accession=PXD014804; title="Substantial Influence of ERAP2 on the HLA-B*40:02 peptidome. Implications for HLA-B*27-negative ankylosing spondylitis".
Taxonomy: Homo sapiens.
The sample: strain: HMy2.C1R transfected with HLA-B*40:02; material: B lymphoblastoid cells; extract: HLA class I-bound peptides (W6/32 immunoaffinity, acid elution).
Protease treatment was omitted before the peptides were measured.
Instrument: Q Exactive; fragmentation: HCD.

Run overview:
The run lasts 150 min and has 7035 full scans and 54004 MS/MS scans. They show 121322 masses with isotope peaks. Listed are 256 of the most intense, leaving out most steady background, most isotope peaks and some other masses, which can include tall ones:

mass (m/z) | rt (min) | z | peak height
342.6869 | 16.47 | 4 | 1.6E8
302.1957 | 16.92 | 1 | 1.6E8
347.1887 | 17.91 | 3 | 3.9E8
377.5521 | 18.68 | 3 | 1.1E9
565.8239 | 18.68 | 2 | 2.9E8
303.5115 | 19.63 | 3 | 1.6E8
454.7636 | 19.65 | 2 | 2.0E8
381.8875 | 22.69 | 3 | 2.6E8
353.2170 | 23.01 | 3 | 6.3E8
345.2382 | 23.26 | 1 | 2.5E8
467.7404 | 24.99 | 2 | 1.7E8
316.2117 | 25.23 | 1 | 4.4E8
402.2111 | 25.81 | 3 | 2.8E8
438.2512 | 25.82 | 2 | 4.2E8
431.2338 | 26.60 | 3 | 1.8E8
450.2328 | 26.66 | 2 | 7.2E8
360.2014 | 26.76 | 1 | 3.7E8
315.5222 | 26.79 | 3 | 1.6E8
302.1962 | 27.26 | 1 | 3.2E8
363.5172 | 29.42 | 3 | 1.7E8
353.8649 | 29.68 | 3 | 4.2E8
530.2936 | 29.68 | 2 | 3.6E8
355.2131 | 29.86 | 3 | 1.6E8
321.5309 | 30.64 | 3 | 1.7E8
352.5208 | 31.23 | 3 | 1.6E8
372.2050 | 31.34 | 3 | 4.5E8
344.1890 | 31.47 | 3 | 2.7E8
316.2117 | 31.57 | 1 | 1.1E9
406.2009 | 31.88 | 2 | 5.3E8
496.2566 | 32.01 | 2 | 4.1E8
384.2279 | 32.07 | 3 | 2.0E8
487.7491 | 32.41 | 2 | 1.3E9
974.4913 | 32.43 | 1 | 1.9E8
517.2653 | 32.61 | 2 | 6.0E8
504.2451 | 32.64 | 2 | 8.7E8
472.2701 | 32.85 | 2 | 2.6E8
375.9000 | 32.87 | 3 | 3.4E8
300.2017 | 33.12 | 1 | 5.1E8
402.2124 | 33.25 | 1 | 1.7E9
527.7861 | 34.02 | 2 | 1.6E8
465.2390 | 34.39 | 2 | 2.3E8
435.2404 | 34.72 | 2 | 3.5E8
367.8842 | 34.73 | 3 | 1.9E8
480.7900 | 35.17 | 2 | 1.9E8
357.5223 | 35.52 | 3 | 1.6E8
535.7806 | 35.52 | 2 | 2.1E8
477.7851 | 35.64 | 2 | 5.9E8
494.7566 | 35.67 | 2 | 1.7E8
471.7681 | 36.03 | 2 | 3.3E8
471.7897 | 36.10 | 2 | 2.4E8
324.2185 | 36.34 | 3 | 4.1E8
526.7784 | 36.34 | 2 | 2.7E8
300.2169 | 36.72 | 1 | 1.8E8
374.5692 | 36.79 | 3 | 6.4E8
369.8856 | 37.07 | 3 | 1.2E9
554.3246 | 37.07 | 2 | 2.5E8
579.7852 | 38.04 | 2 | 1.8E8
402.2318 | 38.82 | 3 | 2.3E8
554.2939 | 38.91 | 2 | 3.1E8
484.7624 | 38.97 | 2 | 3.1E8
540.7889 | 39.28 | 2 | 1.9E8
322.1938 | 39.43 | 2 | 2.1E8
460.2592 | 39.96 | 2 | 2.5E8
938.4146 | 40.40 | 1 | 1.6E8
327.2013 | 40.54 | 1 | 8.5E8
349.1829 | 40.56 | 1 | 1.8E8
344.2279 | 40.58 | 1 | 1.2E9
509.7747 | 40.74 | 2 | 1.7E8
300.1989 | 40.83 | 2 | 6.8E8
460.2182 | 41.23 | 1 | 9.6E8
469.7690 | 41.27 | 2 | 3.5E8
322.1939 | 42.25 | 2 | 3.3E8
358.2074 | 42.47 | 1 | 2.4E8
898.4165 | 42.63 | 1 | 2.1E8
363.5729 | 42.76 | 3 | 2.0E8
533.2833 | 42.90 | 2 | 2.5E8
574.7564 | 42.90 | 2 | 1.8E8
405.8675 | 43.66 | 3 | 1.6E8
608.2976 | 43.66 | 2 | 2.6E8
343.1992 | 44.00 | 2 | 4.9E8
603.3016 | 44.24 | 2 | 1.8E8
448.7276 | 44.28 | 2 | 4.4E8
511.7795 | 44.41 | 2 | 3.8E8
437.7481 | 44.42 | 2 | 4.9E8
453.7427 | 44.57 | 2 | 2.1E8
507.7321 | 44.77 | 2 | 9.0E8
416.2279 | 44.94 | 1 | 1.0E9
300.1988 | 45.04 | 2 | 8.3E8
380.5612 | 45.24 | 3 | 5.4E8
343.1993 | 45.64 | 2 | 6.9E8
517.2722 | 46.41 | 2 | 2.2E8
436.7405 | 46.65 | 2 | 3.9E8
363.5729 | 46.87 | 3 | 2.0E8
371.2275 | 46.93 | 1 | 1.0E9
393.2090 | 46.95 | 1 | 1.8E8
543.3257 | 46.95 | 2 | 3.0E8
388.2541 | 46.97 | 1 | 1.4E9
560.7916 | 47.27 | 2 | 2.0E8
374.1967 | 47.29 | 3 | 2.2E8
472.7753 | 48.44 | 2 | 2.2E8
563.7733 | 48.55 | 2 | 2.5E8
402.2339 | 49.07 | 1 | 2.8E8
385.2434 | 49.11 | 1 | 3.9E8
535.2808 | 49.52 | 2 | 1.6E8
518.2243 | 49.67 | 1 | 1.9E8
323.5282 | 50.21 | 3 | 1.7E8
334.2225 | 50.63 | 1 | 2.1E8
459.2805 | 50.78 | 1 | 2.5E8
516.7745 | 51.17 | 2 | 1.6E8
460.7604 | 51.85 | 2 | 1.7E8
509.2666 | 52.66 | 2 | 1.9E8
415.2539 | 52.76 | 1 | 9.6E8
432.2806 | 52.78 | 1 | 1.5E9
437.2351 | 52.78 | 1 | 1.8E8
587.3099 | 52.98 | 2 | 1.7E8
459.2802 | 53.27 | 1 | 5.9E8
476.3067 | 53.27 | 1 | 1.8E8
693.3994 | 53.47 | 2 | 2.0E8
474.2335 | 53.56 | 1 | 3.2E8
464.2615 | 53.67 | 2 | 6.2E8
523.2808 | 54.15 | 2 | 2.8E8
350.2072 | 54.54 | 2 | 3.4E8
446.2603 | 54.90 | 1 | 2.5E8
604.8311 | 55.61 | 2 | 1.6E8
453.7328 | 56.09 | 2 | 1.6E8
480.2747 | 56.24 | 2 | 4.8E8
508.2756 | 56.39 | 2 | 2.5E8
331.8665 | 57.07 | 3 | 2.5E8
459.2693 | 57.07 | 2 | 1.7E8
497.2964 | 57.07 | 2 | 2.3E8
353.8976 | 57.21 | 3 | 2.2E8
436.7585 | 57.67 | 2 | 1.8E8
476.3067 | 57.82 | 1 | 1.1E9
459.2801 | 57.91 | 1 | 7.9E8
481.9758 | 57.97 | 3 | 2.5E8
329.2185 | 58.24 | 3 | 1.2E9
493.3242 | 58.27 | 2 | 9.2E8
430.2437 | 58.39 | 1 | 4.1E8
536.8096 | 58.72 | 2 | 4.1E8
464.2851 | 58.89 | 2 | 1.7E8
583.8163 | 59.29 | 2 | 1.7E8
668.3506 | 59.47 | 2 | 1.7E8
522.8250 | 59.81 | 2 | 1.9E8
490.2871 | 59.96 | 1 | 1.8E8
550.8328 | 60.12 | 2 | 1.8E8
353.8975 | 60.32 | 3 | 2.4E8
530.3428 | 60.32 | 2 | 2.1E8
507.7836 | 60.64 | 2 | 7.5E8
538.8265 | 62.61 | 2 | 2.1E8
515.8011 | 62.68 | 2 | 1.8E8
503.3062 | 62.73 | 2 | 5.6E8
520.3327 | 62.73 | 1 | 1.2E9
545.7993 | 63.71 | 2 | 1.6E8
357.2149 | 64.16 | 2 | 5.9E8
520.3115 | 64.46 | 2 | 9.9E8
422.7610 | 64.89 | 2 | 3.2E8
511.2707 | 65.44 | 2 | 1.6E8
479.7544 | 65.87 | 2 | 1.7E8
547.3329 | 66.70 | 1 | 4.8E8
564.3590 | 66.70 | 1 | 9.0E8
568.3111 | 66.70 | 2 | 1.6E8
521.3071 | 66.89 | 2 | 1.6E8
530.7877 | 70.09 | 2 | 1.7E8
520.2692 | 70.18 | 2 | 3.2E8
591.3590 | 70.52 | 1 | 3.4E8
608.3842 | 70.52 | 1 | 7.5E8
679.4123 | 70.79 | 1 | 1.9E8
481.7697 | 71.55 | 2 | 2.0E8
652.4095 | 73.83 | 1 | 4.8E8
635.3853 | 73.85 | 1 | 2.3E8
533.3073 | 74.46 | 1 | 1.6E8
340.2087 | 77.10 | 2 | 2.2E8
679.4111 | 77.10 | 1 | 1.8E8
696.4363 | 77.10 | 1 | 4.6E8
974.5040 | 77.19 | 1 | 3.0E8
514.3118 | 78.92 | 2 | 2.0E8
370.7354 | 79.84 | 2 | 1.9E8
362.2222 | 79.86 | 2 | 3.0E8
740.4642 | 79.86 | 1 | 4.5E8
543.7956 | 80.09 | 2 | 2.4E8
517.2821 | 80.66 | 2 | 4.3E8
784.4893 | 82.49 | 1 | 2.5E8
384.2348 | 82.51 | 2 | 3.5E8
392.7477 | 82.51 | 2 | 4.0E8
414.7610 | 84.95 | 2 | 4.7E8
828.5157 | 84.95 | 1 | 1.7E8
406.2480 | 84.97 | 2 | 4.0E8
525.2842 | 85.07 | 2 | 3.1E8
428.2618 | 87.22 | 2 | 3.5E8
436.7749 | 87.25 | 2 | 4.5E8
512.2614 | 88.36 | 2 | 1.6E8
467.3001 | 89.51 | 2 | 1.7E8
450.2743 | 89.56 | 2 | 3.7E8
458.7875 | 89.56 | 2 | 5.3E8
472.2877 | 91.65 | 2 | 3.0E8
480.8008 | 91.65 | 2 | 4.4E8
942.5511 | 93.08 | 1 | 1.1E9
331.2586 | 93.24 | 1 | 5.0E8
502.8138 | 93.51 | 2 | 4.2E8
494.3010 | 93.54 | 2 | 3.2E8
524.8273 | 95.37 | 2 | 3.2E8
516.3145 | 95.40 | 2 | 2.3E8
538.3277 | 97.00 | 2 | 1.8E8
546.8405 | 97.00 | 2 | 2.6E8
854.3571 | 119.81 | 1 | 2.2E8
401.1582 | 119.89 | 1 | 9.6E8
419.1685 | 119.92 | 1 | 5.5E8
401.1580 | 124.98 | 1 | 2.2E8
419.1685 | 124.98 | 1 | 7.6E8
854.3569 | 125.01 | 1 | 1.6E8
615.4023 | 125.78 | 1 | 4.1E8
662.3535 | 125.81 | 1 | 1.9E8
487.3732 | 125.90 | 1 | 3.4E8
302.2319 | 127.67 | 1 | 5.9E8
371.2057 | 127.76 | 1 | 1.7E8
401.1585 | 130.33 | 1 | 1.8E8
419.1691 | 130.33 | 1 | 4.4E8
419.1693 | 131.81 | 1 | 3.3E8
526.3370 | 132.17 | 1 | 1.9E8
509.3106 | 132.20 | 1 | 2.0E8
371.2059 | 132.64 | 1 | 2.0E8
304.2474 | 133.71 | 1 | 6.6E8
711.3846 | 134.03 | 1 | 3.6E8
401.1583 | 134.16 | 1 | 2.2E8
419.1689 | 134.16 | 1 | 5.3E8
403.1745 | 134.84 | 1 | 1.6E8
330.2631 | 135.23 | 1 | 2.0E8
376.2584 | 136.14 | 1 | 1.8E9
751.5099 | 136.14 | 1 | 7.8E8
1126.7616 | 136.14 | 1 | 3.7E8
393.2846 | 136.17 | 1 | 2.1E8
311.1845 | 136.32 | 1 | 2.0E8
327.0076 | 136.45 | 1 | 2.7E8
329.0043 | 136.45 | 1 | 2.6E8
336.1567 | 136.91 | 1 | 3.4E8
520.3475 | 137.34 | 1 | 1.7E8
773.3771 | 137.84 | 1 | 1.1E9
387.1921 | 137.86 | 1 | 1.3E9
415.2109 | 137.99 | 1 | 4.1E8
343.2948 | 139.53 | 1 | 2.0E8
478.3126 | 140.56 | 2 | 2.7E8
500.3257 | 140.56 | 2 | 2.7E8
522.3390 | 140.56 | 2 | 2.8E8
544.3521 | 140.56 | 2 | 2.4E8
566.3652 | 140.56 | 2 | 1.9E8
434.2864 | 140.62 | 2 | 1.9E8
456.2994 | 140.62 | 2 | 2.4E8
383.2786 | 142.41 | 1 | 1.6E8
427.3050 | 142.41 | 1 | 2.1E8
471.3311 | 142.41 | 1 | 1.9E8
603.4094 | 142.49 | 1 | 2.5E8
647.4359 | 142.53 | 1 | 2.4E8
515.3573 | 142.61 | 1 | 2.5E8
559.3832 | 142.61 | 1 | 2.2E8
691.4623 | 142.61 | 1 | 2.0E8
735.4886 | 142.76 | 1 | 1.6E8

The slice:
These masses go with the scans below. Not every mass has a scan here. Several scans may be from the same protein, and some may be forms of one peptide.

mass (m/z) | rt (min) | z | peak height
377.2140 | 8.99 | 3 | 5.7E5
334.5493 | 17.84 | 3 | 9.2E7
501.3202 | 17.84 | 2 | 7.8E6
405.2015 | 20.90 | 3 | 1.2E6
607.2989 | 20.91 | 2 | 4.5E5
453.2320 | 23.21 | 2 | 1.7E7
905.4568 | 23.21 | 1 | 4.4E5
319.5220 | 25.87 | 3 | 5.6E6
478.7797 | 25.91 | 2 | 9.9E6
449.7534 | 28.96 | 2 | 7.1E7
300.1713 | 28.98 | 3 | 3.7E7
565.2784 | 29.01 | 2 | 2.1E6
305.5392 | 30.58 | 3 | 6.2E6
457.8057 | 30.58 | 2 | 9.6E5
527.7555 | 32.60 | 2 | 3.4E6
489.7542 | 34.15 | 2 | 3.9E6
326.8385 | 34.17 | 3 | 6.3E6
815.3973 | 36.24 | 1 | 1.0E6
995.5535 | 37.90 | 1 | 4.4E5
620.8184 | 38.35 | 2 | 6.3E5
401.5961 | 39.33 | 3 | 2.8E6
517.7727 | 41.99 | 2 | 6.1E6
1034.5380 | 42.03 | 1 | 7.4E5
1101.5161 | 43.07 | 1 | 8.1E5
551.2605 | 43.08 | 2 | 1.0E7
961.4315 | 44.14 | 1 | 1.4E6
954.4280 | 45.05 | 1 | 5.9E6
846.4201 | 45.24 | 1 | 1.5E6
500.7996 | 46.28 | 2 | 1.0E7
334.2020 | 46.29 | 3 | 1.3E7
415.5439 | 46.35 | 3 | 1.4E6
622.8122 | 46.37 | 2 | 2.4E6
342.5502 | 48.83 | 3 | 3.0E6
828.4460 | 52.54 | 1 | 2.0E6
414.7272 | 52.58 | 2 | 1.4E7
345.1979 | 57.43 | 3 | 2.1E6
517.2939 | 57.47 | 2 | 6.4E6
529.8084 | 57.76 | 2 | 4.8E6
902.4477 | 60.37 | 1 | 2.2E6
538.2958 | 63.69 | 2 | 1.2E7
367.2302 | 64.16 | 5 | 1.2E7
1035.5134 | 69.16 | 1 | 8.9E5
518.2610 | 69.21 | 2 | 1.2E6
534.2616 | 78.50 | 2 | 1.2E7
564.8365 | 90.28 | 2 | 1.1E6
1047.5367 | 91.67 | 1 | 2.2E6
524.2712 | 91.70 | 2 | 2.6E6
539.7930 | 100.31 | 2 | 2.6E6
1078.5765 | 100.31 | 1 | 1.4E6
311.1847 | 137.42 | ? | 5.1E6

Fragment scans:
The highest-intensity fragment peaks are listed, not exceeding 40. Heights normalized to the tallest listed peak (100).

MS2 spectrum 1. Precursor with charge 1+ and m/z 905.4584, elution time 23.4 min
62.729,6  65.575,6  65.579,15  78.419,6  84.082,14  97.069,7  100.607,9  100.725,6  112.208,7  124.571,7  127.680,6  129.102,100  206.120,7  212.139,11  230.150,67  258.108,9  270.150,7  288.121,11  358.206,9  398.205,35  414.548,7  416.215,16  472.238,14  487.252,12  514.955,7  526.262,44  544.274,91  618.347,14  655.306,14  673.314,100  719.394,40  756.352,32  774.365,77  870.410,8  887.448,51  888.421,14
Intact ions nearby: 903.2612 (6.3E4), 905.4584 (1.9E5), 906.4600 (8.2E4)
First choice: GETKQETL (near certain)
Peak annotations:
618.35: y5
719.39: y6
288.12: b3
416.22: b4
544.27: b5
673.31: b6
774.37: b7
472.24: y4-H2O
398.21: b4-H2O
526.26: b5-H2O
655.31: b6-H2O
756.35: b7-H2O
887.45: prec-H2O
212.14: int. TK-H2O
230.15: int. TK
258.11: int. QE
487.25: int. ETKQ
84.08: imm(K-NH3)

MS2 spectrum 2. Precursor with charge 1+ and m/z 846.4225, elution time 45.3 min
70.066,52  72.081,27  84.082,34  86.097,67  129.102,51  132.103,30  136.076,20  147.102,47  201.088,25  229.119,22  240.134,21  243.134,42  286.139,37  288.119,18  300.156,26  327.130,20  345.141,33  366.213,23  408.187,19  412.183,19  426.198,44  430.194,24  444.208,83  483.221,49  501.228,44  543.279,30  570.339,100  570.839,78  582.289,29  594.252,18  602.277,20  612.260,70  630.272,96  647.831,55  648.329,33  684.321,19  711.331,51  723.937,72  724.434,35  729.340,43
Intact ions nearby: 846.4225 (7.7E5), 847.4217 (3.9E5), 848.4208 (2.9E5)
First choice: GEVGSAEVV (near certain)
Peak annotations:
286.14: b3
430.19: b5
501.23: b6
630.27: b7
729.34: b8
543.28: y6-H2O
412.18: b5-H2O
483.22: b6-H2O
612.26: b7-H2O
711.33: b8-H2O
602.28: a7
288.12: int. SAE
300.16: int. AEV
345.14: int. GSAE
72.08: imm(V)

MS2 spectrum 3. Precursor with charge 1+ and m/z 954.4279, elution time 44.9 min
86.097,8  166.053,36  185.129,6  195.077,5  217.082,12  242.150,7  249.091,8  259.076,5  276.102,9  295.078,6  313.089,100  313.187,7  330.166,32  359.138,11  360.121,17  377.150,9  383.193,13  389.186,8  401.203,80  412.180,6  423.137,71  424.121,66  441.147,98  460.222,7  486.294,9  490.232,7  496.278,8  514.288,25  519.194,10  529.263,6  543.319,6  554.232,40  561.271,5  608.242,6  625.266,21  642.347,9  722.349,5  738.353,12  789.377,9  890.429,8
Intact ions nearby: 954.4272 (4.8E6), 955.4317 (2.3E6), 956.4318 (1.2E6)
First choice: TDLLMNTM[Oxidation] (likely)
Peak annotations:
166.05: y1
625.27: y5
738.35: y6
217.08: b2
330.17: b3
789.38: b7
249.09: y2-H2O
561.27: y5-CH4SO
608.24: y5-NH3
890.43: prec-CH4SO
86.10: imm(L/I)

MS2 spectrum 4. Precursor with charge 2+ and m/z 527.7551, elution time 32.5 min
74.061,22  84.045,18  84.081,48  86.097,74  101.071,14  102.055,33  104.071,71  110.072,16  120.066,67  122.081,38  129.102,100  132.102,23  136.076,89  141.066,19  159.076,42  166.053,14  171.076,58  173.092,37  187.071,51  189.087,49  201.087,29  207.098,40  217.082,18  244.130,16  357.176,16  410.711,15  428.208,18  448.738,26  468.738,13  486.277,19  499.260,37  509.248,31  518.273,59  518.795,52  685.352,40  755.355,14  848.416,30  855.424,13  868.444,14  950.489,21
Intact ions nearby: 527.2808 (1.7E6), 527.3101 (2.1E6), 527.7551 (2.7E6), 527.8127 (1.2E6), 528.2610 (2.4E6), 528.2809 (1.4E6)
First choice: GELKEQYST (near certain)
Peak annotations:
120.07: y1
207.10: y2
755.36: y6
868.44: y7
187.07: b2
685.35: b6
848.42: b7
102.06: y1-H2O
189.09: y2-H2O
159.08: a2
74.06: imm(T)
84.05: imm(E-H2O)
84.08: imm(K-NH3)
86.10: imm(L/I)
101.07: imm(Q)
136.08: imm(Y)

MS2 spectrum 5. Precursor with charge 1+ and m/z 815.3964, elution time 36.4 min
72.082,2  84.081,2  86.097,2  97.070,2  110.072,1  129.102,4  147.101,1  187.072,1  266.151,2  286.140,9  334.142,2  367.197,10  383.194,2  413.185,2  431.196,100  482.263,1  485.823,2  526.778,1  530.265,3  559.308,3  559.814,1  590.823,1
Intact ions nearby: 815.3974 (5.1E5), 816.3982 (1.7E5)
First choice: GEVVPPAM[Oxidation] (near certain)
Peak annotations:
334.14: y3
431.20: y4
530.27: y5
187.07: b2
286.14: b3
482.26: b5
413.19: y4-H2O
367.20: b4-H2O
266.15: int. PPA
72.08: imm(V)

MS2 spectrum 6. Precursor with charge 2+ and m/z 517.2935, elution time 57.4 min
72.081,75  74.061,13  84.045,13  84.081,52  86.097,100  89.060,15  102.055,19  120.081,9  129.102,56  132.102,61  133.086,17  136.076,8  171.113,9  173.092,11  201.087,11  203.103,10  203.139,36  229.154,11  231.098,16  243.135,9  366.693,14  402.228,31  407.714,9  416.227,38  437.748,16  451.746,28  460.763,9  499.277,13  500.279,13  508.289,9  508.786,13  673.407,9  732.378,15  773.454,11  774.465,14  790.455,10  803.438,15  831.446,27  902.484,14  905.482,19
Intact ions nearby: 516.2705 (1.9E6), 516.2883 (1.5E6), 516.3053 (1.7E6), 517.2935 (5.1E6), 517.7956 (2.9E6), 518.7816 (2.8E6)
First choice: KDNRFAVAL (near certain)
Peak annotations:
132.10: y1
203.14: y2
790.46: y7
905.48: y8
732.38: b6
366.69: b6²⁺
831.45: b7
416.23: b7²⁺
902.48: b8
451.75: b8²⁺
407.71: b7-NH3²⁺
508.29: prec-H2O²⁺
171.11: int. AV
72.08: imm(V)
84.08: imm(K-NH3)
86.10: imm(L/I)
120.08: imm(F)

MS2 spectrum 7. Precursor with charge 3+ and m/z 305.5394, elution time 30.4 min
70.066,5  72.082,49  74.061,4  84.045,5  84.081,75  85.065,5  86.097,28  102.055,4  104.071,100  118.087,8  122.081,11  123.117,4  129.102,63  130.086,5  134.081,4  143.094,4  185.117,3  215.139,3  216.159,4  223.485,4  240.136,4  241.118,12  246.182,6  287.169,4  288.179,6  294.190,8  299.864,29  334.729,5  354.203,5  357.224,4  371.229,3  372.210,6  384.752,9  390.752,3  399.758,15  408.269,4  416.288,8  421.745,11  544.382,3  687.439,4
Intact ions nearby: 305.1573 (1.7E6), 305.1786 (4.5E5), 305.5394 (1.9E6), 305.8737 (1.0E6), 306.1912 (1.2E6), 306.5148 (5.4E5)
First choice: KEIKGLKV (near certain)
Peak annotations:
118.09: y1
246.18: y2
416.29: y4
544.38: y5
371.23: b3
384.75: y7-H2O²⁺
240.14: b2-H2O
241.12: b2-NH3
354.20: b3-NH3
390.75: b7-NH3²⁺
299.86: prec-NH3³⁺
72.08: imm(V)
84.05: imm(E-H2O)
84.08: imm(K-NH3)
86.10: imm(L/I)
102.06: imm(E)

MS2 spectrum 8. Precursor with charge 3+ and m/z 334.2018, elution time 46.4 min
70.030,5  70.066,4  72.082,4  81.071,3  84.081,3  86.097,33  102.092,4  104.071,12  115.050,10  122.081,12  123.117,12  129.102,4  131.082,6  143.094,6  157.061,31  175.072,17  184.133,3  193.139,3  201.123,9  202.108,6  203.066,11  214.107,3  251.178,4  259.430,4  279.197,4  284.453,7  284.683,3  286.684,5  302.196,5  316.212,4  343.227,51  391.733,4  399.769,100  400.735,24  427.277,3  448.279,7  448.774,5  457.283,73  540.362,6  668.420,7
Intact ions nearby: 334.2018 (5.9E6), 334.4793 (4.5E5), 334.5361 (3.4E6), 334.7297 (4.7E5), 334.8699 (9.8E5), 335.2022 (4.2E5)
First choice: SDIQIRRL (near certain)
Peak annotations:
279.20: y4²⁺
343.23: y5²⁺
399.77: y6²⁺
457.28: y7²⁺
203.07: b2
427.28: y3-NH3
540.36: y4-NH3
668.42: y5-NH3
448.28: y7-H2O²⁺
175.07: a2
86.10: imm(L/I)

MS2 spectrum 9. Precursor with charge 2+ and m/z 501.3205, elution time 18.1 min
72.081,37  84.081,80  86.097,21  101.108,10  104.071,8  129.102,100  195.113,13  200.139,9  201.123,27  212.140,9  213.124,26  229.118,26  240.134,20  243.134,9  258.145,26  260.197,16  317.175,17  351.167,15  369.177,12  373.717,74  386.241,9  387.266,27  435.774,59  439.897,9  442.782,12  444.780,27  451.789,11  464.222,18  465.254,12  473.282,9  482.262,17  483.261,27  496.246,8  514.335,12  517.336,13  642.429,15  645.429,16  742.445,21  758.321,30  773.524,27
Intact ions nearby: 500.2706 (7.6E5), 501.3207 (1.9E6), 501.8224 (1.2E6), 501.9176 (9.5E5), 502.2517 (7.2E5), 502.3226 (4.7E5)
First choice: VEKKSVAKL (near certain)
Peak annotations:
260.20: y2
517.34: y5
645.43: y6
773.52: y7
387.27: y7²⁺
451.79: y8²⁺
229.12: b2
742.45: b7
435.77: b8²⁺
442.78: y8-H2O²⁺
201.12: a2
240.13: int. SVA-H2O
258.15: int. SVA
386.24: int. EKK
72.08: imm(V)
84.08: imm(K-NH3)
86.10: imm(L/I)
101.11: imm(K)

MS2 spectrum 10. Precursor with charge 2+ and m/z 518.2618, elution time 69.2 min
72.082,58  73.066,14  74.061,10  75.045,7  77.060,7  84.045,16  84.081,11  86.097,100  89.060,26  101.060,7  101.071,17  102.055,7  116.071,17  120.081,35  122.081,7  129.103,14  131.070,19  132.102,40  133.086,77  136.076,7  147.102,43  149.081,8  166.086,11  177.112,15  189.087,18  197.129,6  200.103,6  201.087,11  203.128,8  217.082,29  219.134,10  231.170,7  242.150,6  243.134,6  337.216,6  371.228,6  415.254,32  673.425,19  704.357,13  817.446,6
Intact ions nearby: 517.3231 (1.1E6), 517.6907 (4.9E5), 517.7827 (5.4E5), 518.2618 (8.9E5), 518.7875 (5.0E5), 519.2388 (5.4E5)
First choice: SEGQFQQVL (very likely)
Peak annotations:
132.10: y1
231.17: y2
217.08: b2
189.09: a2
72.08: imm(V)
84.05: imm(E-H2O)
86.10: imm(L/I)
101.07: imm(Q)
102.06: imm(E)
120.08: imm(F)

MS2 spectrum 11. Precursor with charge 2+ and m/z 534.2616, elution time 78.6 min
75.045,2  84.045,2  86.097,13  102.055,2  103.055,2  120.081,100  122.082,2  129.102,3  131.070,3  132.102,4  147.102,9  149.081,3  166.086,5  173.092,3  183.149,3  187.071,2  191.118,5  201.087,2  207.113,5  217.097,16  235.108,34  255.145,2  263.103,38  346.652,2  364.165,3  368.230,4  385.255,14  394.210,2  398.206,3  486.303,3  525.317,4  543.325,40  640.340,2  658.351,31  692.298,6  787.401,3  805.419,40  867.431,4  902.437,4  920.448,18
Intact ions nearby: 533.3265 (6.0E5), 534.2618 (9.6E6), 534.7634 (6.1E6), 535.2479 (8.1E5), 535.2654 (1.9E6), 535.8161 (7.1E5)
First choice: FDFDGTPRL (near certain)
Peak annotations:
132.10: y1
385.26: y3
486.30: y4
543.33: y5
658.35: y6
805.42: y7
920.45: y8
263.10: b2
368.23: y3-NH3
525.32: y5-H2O
640.34: y6-H2O
394.21: y7-H2O²⁺
902.44: y8-H2O
235.11: a2
86.10: imm(L/I)
120.08: imm(F)

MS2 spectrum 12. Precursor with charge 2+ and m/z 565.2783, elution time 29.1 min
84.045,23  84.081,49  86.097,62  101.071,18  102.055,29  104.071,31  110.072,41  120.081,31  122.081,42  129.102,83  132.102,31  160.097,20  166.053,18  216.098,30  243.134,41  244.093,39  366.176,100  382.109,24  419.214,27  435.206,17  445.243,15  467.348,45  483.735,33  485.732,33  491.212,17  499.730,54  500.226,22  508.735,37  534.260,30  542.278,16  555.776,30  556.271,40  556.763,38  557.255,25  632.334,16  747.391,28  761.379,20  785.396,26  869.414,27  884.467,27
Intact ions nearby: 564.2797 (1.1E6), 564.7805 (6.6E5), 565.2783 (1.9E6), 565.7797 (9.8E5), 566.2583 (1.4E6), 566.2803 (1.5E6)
First choice: [Gln->pyro-Glu]-QEKERSQEL (near certain)
Peak annotations:
132.10: y1
632.33: y5
761.38: y6
445.24: y7²⁺
869.41: b7
435.21: b7²⁺
499.73: b8²⁺
243.13: y2-H2O
491.21: b8-NH3²⁺
84.05: a1
556.27: prec-H2O²⁺
556.76: prec-NH3²⁺
84.08: imm(K-NH3)
86.10: imm(L/I)
101.07: imm(Q)
102.06: imm(E)

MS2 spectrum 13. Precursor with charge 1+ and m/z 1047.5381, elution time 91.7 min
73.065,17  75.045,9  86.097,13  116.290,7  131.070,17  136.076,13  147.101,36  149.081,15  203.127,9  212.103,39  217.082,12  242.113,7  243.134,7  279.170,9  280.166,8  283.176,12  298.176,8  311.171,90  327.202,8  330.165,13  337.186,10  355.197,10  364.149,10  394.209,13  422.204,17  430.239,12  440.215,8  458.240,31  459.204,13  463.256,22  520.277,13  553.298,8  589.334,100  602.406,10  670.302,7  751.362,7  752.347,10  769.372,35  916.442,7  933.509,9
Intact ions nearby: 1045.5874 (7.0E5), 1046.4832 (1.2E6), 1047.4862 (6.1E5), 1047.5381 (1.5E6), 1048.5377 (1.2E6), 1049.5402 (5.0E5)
First choice: SEIEPNVFL (near certain)
Peak annotations:
279.17: y2
589.33: y5
217.08: b2
330.17: b3
459.20: b4
670.30: b6
769.37: b7
916.44: b8
751.36: b7-H2O
752.35: b7-NH3
311.17: int. PNV
440.22: int. EPNV
458.24: int. PNVF
86.10: imm(L/I)

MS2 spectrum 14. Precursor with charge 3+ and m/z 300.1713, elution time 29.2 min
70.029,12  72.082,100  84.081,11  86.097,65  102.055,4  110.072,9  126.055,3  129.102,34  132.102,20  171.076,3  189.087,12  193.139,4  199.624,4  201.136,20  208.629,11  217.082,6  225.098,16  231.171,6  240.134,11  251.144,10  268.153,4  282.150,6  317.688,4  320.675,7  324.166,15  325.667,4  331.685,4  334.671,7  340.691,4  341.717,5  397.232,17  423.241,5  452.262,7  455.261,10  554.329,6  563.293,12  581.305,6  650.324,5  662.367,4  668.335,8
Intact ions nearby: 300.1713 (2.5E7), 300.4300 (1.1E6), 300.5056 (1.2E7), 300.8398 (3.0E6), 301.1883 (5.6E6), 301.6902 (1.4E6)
First choice: SEKVSHVL (near certain)
Peak annotations:
132.10: y1
231.17: y2
455.26: y4
554.33: y5
341.72: y6²⁺
217.08: b2
668.34: b6
334.67: b6²⁺
397.23: y7-H2O²⁺
650.32: b6-H2O
325.67: b6-H2O²⁺
189.09: a2
225.10: int. SH
324.17: int. VSH
452.26: int. KVSH
72.08: imm(V)
84.08: imm(K-NH3)
86.10: imm(L/I)
102.06: imm(E)
110.07: imm(H)

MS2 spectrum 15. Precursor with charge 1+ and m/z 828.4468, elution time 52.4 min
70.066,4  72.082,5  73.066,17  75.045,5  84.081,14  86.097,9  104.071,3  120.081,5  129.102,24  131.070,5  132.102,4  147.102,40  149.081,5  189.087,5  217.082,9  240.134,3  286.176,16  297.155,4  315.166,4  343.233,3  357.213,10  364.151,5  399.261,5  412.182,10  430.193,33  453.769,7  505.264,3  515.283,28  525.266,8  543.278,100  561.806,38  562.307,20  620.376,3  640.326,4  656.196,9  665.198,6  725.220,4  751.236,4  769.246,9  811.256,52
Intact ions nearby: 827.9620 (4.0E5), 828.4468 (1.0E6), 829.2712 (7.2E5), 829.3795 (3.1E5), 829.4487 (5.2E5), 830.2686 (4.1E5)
First choice: GEKDIPGL (near certain)
Peak annotations:
132.10: y1
286.18: y3
399.26: y4
315.17: b3
430.19: b4
543.28: b5
640.33: b6
412.18: b4-H2O
525.27: b5-H2O
515.28: a5
357.21: int. KDI
70.07: imm(P)
84.08: imm(K-NH3)
86.10: imm(L/I)

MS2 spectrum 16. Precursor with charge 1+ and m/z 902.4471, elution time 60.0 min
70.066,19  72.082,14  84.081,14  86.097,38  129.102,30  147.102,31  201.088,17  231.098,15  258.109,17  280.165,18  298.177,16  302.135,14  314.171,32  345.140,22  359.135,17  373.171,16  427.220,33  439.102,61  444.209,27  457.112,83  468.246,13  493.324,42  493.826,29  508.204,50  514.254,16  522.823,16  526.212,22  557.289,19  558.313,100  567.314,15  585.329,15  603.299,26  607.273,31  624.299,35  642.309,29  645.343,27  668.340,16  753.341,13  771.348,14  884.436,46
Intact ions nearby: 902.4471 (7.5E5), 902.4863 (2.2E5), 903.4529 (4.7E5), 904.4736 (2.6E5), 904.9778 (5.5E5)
First choice: QESPTVEL (likely) or AEGSPISLE (long shot)
The fragments do not clearly separate these candidates.
Peak annotations, taking the likeliest candidate:
558.31: y5
645.34: y6
258.11: b2
345.14: b3
642.31: b6
771.35: b7
526.21: b5-NH3
624.30: b6-H2O
753.34: b7-H2O
884.44: prec-H2O
280.17: int. PTV-H2O
298.18: int. PTV
427.22: int. PTVE
70.07: imm(P)
72.08: imm(V)
86.10: imm(L/I)

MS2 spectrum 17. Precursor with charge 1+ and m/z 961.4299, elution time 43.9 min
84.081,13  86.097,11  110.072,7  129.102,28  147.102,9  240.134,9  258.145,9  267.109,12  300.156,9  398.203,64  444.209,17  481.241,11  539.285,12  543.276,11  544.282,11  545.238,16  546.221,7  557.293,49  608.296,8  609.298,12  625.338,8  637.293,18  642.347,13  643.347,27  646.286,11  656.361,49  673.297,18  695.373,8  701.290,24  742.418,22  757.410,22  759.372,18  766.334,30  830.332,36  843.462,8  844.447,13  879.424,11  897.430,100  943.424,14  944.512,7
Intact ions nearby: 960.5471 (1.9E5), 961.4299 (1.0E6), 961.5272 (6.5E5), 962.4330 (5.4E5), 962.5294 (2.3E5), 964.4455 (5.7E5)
First choice: SDLTM[Oxidation]HEL (near certain)
Peak annotations:
398.20: y3
545.24: y4
646.29: y5
759.37: y6
701.29: b6
830.33: b7
481.24: y4-CH4SO
695.37: y6-CH4SO
546.22: b5-H2O
637.29: b6-CH4SO
766.33: b7-CH4SO
673.30: a6
897.43: prec-CH4SO
943.42: prec-H2O
86.10: imm(L/I)
110.07: imm(H)

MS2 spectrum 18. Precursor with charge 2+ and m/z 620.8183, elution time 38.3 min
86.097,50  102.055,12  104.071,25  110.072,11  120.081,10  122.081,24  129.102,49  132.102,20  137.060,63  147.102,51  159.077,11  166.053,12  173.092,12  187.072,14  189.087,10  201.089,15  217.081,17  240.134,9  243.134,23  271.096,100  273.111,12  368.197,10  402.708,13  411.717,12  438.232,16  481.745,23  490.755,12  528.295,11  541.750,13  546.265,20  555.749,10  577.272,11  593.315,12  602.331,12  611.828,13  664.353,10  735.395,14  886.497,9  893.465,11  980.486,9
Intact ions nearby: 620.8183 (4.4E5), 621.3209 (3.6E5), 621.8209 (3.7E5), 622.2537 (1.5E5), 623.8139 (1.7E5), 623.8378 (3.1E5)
First choice: REHQLASASEL (near certain)
Peak annotations:
132.10: y1
577.27: y6
664.35: b5
735.40: b6
368.20: b6²⁺
411.72: b7²⁺
893.47: b8
980.49: b9
490.76: b9²⁺
243.13: y2-H2O
402.71: b7-H2O²⁺
438.23: b8-H2O²⁺
481.75: b9-H2O²⁺
546.27: b10-H2O²⁺
86.10: imm(L/I)
102.06: imm(E)
110.07: imm(H)

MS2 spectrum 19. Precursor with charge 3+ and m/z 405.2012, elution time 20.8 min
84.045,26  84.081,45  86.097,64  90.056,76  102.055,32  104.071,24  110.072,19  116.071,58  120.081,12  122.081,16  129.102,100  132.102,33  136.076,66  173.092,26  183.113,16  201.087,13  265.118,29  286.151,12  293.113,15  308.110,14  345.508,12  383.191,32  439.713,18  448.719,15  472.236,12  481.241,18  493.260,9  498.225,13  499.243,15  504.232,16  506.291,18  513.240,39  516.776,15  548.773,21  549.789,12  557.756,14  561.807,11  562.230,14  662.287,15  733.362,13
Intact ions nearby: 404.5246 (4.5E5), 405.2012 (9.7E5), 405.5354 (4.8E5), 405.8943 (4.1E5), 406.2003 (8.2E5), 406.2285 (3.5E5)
First choice: YEKRM[Oxidation]ATEVA (very likely)
Peak annotations:
90.06: y1
293.11: b2
448.72: b7²⁺
513.24: b8²⁺
472.24: y5-H2O
439.71: b7-H2O²⁺
504.23: b8-H2O²⁺
265.12: a2
84.05: imm(E-H2O)
84.08: imm(K-NH3)
102.06: imm(E)
136.08: imm(Y)

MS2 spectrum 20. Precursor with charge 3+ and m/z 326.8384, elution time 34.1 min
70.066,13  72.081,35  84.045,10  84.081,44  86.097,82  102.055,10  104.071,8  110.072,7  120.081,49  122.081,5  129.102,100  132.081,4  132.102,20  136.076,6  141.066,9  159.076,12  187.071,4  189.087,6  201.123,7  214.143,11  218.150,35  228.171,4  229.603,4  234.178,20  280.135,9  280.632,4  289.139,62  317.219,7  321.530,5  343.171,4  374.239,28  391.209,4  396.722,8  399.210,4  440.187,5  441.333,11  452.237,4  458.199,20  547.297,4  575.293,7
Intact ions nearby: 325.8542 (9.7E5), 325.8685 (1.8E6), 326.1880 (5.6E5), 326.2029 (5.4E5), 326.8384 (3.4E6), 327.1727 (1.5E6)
First choice: GERDFGVKA (near certain)
Peak annotations:
218.15: y2
317.22: y3
374.24: y4
396.72: y7²⁺
187.07: b2
343.17: b3
458.20: b4
229.60: b4²⁺
201.12: y2-NH3
452.24: y8-H2O²⁺
440.19: b4-H2O
159.08: a2
72.08: imm(V)
84.05: imm(E-H2O)
84.08: imm(K-NH3)
102.06: imm(E)
120.08: imm(F)

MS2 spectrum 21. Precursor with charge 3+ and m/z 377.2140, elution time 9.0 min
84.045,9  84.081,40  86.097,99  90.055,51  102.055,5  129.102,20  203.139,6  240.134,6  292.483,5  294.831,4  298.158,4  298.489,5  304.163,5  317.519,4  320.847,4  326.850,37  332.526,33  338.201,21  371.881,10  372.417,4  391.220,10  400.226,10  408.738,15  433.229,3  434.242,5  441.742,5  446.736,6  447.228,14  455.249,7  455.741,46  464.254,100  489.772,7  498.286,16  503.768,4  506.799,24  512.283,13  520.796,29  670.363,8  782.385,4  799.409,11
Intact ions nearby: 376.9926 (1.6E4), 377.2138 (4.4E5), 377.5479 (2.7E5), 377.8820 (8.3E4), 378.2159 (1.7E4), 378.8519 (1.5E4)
First choice: KEKRQEQIA (very likely)
Peak annotations:
90.06: y1
203.14: y2
400.23: b6²⁺
464.25: b7²⁺
520.80: b8²⁺
240.13: b2-H2O
391.22: b6-H2O²⁺
455.25: b7-H2O²⁺
455.74: b7-NH3²⁺
512.28: b8-NH3²⁺
84.05: imm(E-H2O)
84.08: imm(K-NH3)
86.10: imm(L/I)
102.06: imm(E)

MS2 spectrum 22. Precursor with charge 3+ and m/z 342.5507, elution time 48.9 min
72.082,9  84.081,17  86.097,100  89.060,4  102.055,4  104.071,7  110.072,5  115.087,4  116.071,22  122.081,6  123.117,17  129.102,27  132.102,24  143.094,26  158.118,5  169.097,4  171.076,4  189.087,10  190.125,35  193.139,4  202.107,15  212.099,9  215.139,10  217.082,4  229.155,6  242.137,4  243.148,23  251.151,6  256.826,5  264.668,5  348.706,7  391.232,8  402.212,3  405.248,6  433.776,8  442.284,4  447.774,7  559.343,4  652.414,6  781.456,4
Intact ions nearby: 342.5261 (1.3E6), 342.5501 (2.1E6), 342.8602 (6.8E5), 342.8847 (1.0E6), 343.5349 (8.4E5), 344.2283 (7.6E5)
First choice: none found

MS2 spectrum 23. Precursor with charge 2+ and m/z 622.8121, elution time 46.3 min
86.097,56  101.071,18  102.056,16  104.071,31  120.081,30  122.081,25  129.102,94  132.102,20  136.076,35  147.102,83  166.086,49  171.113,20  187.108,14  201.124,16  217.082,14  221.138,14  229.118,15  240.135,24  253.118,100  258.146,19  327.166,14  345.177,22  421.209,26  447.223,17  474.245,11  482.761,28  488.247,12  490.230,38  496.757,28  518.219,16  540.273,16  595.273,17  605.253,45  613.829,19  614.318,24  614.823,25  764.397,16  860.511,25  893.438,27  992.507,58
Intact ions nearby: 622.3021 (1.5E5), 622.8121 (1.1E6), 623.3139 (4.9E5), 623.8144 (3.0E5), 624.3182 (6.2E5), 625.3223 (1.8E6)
First choice: KEKSYQEVSF (near certain)
Peak annotations:
166.09: y1
253.12: y2
258.15: b2
764.40: b6
893.44: b7
447.22: b7²⁺
992.51: b8
496.76: b8²⁺
540.27: b9²⁺
240.14: b2-H2O
488.25: b8-NH3²⁺
327.17: int. EKS-H2O
345.18: int. EKS
101.07: imm(Q)
102.06: imm(E)
120.08: imm(F)
136.08: imm(Y)

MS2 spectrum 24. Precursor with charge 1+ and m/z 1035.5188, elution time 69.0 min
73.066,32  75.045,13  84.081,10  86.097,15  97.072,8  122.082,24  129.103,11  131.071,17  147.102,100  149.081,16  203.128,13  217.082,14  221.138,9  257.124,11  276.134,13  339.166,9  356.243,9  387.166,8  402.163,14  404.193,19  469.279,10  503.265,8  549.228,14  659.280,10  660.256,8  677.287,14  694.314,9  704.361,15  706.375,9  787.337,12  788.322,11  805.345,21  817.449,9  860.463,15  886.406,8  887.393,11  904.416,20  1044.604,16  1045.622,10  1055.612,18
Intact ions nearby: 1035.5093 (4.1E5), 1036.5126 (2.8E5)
First choice: SEGQFQQVL (very likely)
Peak annotations:
217.08: b2
402.16: b4
549.23: b5
677.29: b6
805.35: b7
904.42: b8
469.28: y4-H2O
659.28: b6-H2O
660.26: b6-NH3
787.34: b7-H2O
788.32: b7-NH3
886.41: b8-H2O
887.39: b8-NH3
404.19: int. QFQ
86.10: imm(L/I)

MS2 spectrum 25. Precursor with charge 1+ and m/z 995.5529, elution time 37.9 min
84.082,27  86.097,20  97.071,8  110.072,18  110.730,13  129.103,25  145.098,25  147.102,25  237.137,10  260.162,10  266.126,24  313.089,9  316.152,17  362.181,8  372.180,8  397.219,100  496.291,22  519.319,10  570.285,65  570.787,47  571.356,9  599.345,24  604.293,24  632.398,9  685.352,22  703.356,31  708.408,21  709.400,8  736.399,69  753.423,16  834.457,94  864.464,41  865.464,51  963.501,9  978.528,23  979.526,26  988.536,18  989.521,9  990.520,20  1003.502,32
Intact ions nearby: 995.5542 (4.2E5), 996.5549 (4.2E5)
First choice: SIAEVVHQL (long shot) or IAIDSVHQL (long shot) or KEEIVHQL (long shot)
The fragments do not clearly separate these candidates.
Peak annotations, taking the likeliest candidate:
260.16: y2
397.22: y3
496.29: y4
599.35: b6
736.40: b7
864.46: b8
708.41: a7
978.53: prec-NH3
86.10: imm(L/I)
110.07: imm(H)
979.53: prec-NH3+i

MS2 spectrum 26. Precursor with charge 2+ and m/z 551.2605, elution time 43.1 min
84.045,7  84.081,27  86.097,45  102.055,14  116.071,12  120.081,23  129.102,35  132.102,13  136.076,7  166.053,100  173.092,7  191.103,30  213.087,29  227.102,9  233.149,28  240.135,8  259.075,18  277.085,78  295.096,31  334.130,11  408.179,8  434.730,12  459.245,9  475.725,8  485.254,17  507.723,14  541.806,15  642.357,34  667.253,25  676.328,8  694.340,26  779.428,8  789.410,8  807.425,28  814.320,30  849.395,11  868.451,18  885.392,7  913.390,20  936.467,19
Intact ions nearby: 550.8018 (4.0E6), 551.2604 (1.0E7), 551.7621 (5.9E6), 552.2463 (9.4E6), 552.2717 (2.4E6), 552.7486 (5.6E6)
First choice: KESTTFIEM[Oxidation] (very likely)
Peak annotations:
166.05: y1
295.10: y2
408.18: y3
694.34: b6
807.43: b7
936.47: b8
277.09: y2-H2O
240.14: b2-H2O
676.33: b6-H2O
789.41: b7-H2O
779.43: a7
84.05: imm(E-H2O)
84.08: imm(K-NH3)
86.10: imm(L/I)
102.06: imm(E)
120.08: imm(F)

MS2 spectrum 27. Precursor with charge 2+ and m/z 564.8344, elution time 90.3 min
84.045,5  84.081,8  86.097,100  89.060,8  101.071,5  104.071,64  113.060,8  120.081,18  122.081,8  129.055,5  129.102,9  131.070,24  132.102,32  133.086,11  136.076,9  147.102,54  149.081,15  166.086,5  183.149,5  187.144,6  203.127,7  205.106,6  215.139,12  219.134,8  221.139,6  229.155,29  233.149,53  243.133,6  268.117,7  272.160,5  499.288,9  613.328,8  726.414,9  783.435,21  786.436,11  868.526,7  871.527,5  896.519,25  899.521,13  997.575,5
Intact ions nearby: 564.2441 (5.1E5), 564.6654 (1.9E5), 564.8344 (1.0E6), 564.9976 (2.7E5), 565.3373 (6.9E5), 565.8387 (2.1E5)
First choice: KENQILGITL (very likely)
Peak annotations:
132.10: y1
233.15: y2
871.53: y8
613.33: b5
726.41: b6
783.44: b7
896.52: b8
997.58: b9
499.29: b9²⁺
215.14: y2-H2O
868.53: a8
272.16: int. GIT
84.05: imm(E-H2O)
84.08: imm(K-NH3)
86.10: imm(L/I)
101.07: imm(Q)

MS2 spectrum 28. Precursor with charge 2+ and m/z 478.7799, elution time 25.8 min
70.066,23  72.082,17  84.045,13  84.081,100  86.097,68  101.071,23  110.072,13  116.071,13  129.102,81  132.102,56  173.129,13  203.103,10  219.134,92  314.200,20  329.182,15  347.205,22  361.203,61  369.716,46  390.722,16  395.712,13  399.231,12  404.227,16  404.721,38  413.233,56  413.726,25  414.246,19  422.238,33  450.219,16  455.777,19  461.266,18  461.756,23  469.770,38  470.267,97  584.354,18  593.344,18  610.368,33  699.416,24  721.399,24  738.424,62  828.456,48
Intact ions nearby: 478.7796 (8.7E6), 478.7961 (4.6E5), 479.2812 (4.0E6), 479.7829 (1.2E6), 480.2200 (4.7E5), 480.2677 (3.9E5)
First choice: KERPVQSL (near certain)
Peak annotations:
132.10: y1
219.13: y2
699.42: y6
828.46: y7
414.25: b3
610.37: b5
738.42: b6
369.72: b6²⁺
413.23: b7²⁺
329.18: y3-H2O
593.34: b5-NH3
721.40: b6-NH3
361.20: b6-NH3²⁺
404.23: b7-H2O²⁺
404.72: b7-NH3²⁺
469.77: prec-H2O²⁺
470.27: prec-NH3²⁺
70.07: imm(P)
72.08: imm(V)
84.05: imm(E-H2O)
84.08: imm(K-NH3)
86.10: imm(L/I)
101.07: imm(Q)

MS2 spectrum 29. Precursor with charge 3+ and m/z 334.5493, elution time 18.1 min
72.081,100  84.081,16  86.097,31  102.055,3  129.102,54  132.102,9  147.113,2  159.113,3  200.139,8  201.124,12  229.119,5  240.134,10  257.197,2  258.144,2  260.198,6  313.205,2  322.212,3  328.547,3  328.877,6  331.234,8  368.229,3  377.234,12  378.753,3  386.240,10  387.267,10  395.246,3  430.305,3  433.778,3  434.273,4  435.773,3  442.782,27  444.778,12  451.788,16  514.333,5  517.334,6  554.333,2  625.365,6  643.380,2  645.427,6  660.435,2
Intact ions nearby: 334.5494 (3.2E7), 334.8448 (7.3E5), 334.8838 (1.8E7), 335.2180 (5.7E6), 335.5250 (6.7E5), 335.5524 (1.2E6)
The same neutral mass as scan 9, in a different charge state and at about the same time. Recurring here: that scan's b2, b8²⁺, y2, y5, y6, y7²⁺ and y8²⁺.
First choice: VEKKSVAKL (near certain)
Peak annotations:
132.10: y1
260.20: y2
331.23: y3
430.31: y4
517.33: y5
645.43: y6
387.27: y7²⁺
451.79: y8²⁺
229.12: b2
435.77: b8²⁺
378.75: y7-NH3²⁺
442.78: y8-H2O²⁺
554.33: b5-H2O
201.12: a2
328.55: prec-H2O³⁺
328.88: prec-NH3³⁺
200.14: int. AK
240.13: int. EK-H2O
257.20: int. KK
258.14: int. EK
368.23: int. EKK-H2O
386.24: int. EKK
72.08: imm(V)
84.08: imm(K-NH3)
86.10: imm(L/I)
102.06: imm(E)

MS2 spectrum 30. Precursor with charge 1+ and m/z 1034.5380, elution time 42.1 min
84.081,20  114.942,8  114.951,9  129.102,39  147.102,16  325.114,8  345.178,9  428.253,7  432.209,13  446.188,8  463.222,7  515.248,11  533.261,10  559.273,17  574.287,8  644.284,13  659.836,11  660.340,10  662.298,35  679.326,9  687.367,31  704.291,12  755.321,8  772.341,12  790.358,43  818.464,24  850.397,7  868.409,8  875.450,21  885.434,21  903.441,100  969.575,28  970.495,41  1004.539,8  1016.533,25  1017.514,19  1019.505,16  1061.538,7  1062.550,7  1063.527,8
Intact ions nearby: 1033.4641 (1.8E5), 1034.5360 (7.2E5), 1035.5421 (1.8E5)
First choice: SEKSTEQIL (very likely)
Peak annotations:
818.46: y7
345.18: b3
432.21: b4
533.26: b5
662.30: b6
790.36: b7
903.44: b8
515.25: b5-H2O
644.28: b6-H2O
772.34: b7-H2O
885.43: b8-H2O
875.45: a8
1016.53: prec-H2O
1017.51: prec-NH3
446.19: int. STEQ
84.08: imm(K-NH3)

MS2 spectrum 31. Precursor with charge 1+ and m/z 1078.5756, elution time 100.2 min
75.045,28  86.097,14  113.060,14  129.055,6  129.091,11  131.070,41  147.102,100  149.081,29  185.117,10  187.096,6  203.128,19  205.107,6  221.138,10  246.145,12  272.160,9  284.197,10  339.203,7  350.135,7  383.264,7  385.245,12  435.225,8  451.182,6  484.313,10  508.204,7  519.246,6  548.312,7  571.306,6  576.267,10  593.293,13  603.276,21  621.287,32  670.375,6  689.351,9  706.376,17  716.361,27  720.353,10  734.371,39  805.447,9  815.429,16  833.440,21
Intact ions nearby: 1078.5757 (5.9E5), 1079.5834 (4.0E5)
First choice: GEYTGLLVNL (near certain)
Peak annotations:
246.15: y2
350.14: b3
451.18: b4
508.20: b5
621.29: b6
734.37: b7
833.44: b8
603.28: b6-H2O
716.36: b7-H2O
815.43: b8-H2O
593.29: a6
706.38: a7
805.45: a8
272.16: int. TGL
284.20: int. GLL
383.26: int. GLLV
385.25: int. TGLL
435.23: int. YTGL
86.10: imm(L/I)

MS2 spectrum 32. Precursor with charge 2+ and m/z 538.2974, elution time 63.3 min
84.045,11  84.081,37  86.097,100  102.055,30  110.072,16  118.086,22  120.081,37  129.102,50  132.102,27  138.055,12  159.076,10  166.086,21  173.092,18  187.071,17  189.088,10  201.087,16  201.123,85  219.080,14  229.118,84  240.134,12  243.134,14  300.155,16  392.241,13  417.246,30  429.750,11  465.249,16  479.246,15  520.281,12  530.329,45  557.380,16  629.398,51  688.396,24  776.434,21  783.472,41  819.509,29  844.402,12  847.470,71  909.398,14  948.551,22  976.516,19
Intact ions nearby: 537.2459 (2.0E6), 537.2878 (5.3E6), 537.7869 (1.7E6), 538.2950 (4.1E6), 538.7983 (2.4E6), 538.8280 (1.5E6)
First choice: VEAM[Oxidation]VIREL (near certain)
Peak annotations:
132.10: y1
417.25: y3
530.33: y4
629.40: y5
776.43: y6
847.47: y7
976.52: y8
229.12: b2
300.16: b3
243.13: y2-H2O
783.47: y7-CH4SO
201.12: a2
173.09: int. EA-CO
201.09: int. EA
219.08: int. AM[Oxidation]
84.05: imm(E-H2O)
86.10: imm(L/I)
102.06: imm(E)

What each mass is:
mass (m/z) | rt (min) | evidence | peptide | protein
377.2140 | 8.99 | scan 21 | KEKRQEQIA | RPS6
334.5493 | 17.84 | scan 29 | VEKKSVAKL | PSMA7 (or a close relative)
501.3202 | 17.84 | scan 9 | VEKKSVAKL | PSMA7 (or a close relative)
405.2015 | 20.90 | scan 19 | YEKRM[Oxidation]ATEVA | RPS6
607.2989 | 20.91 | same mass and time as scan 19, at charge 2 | YEKRM[Oxidation]ATEVA | RPS6
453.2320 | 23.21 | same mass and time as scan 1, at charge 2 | GETKQETL | DAPK3
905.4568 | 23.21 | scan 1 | GETKQETL | DAPK3
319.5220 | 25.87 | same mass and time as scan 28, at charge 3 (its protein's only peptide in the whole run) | KERPVQSL | PPHLN1 (rests on one peptide)
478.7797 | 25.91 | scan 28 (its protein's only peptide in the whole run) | KERPVQSL | PPHLN1 (rests on one peptide)
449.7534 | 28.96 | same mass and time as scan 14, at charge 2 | SEKVSHVL | TLN1
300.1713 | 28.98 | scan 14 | SEKVSHVL | TLN1
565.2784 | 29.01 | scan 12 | [Gln->pyro-Glu]-QEKERSQEL | CCHCR1
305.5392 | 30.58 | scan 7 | KEIKGLKV | AGO2 (or a close relative)
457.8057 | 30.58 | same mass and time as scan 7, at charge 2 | KEIKGLKV | AGO2 (or a close relative)
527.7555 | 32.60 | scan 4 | GELKEQYST | MACF1
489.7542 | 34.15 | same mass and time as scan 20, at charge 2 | GERDFGVKA | ADA
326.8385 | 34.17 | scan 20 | GERDFGVKA | ADA
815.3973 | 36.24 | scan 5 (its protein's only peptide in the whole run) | GEVVPPAM[Oxidation] | MICOS13 (rests on one peptide)
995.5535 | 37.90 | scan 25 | SIAEVVHQL (only a guess) | -
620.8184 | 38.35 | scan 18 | REHQLASASEL | ZNRD2
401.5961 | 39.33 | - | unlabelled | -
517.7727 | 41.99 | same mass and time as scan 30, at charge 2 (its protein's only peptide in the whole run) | SEKSTEQIL | ZBTB24 (rests on one peptide)
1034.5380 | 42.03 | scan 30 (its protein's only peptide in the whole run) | SEKSTEQIL | ZBTB24 (rests on one peptide)
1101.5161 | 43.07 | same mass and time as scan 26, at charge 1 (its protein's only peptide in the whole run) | KESTTFIEM[Oxidation] | PIGH (rests on one peptide)
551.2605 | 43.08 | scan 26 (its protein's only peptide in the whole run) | KESTTFIEM[Oxidation] | PIGH (rests on one peptide)
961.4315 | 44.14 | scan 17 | SDLTM[Oxidation]HEL | SUPT5H
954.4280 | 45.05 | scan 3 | TDLLMNTM[Oxidation] (uncertain) | -
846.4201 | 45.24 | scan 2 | GEVGSAEVV | ADA
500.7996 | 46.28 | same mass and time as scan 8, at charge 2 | SDIQIRRL | MTHFD1
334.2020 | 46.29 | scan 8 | SDIQIRRL | MTHFD1
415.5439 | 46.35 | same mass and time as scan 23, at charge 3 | KEKSYQEVSF | MACF1
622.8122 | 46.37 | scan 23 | KEKSYQEVSF | MACF1
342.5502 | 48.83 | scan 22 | unlabelled | -
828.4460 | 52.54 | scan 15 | GEKDIPGL | RPS6
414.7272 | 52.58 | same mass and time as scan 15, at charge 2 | GEKDIPGL | RPS6
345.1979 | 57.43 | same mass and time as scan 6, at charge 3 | KDNRFAVAL | SUPT5H
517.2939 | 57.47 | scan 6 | KDNRFAVAL | SUPT5H
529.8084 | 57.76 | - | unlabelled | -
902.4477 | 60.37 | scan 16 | QESPTVEL (uncertain) | CEP57, if the peptide is right
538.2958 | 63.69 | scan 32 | VEAM[Oxidation]VIREL | DYNC2I2
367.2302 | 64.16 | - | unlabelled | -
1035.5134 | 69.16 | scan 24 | SEGQFQQVL | AGO2
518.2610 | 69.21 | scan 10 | SEGQFQQVL | AGO2
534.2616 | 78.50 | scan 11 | FDFDGTPRL | PSMA7
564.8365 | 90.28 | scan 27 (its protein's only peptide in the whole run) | KENQILGITL | CCDC14 (rests on one peptide)
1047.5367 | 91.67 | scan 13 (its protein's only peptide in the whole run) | SEIEPNVFL | GBF1 (rests on one peptide)
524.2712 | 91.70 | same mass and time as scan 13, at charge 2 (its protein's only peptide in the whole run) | SEIEPNVFL | GBF1 (rests on one peptide)
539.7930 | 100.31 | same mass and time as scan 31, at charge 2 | GEYTGLLVNL | SLC35E2B
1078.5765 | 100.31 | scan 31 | GEYTGLLVNL | SLC35E2B
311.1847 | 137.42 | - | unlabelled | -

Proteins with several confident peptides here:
- Scans 2 and 20: 2 peptides of Adenosine deaminase (ADA, P00813). These scans cover residues 140-148 and 216-224 of its 363 residues.
- Scans 4 and 23: 2 peptides of Microtubule-actin cross-linking factor 1, isoforms 1/2/3/4/5 (MACF1, Q9UPN3). These scans cover residues 3174-3183 and 3857-3865 of its 7388 residues.
- Scans 6 and 17: 2 peptides of Transcription elongation factor SPT5 (SUPT5H, O00267). These scans cover residues 504-511 and 579-587 of its 1087 residues.
- Scans 7, 10 and 24: 2 peptides of Protein argonaute-2 (AGO2, Q9UKV8). These scans cover residues 260-267 and 672-680 of its 859 residues. 1 of the peptides could also come from a close relative.
- Scans 9, 11 and 29: 2 peptides of Proteasome subunit alpha type-7 (PSMA7, O14818). These scans cover residues 45-53 and 136-144 of its 248 residues. 1 of the peptides could also come from a close relative.
- Scans 15, 19 and 21: 3 peptides of Small ribosomal subunit protein eS6 (RPS6, P62753). These scans cover residues 28-37, 117-124 and 221-229 of its 249 residues.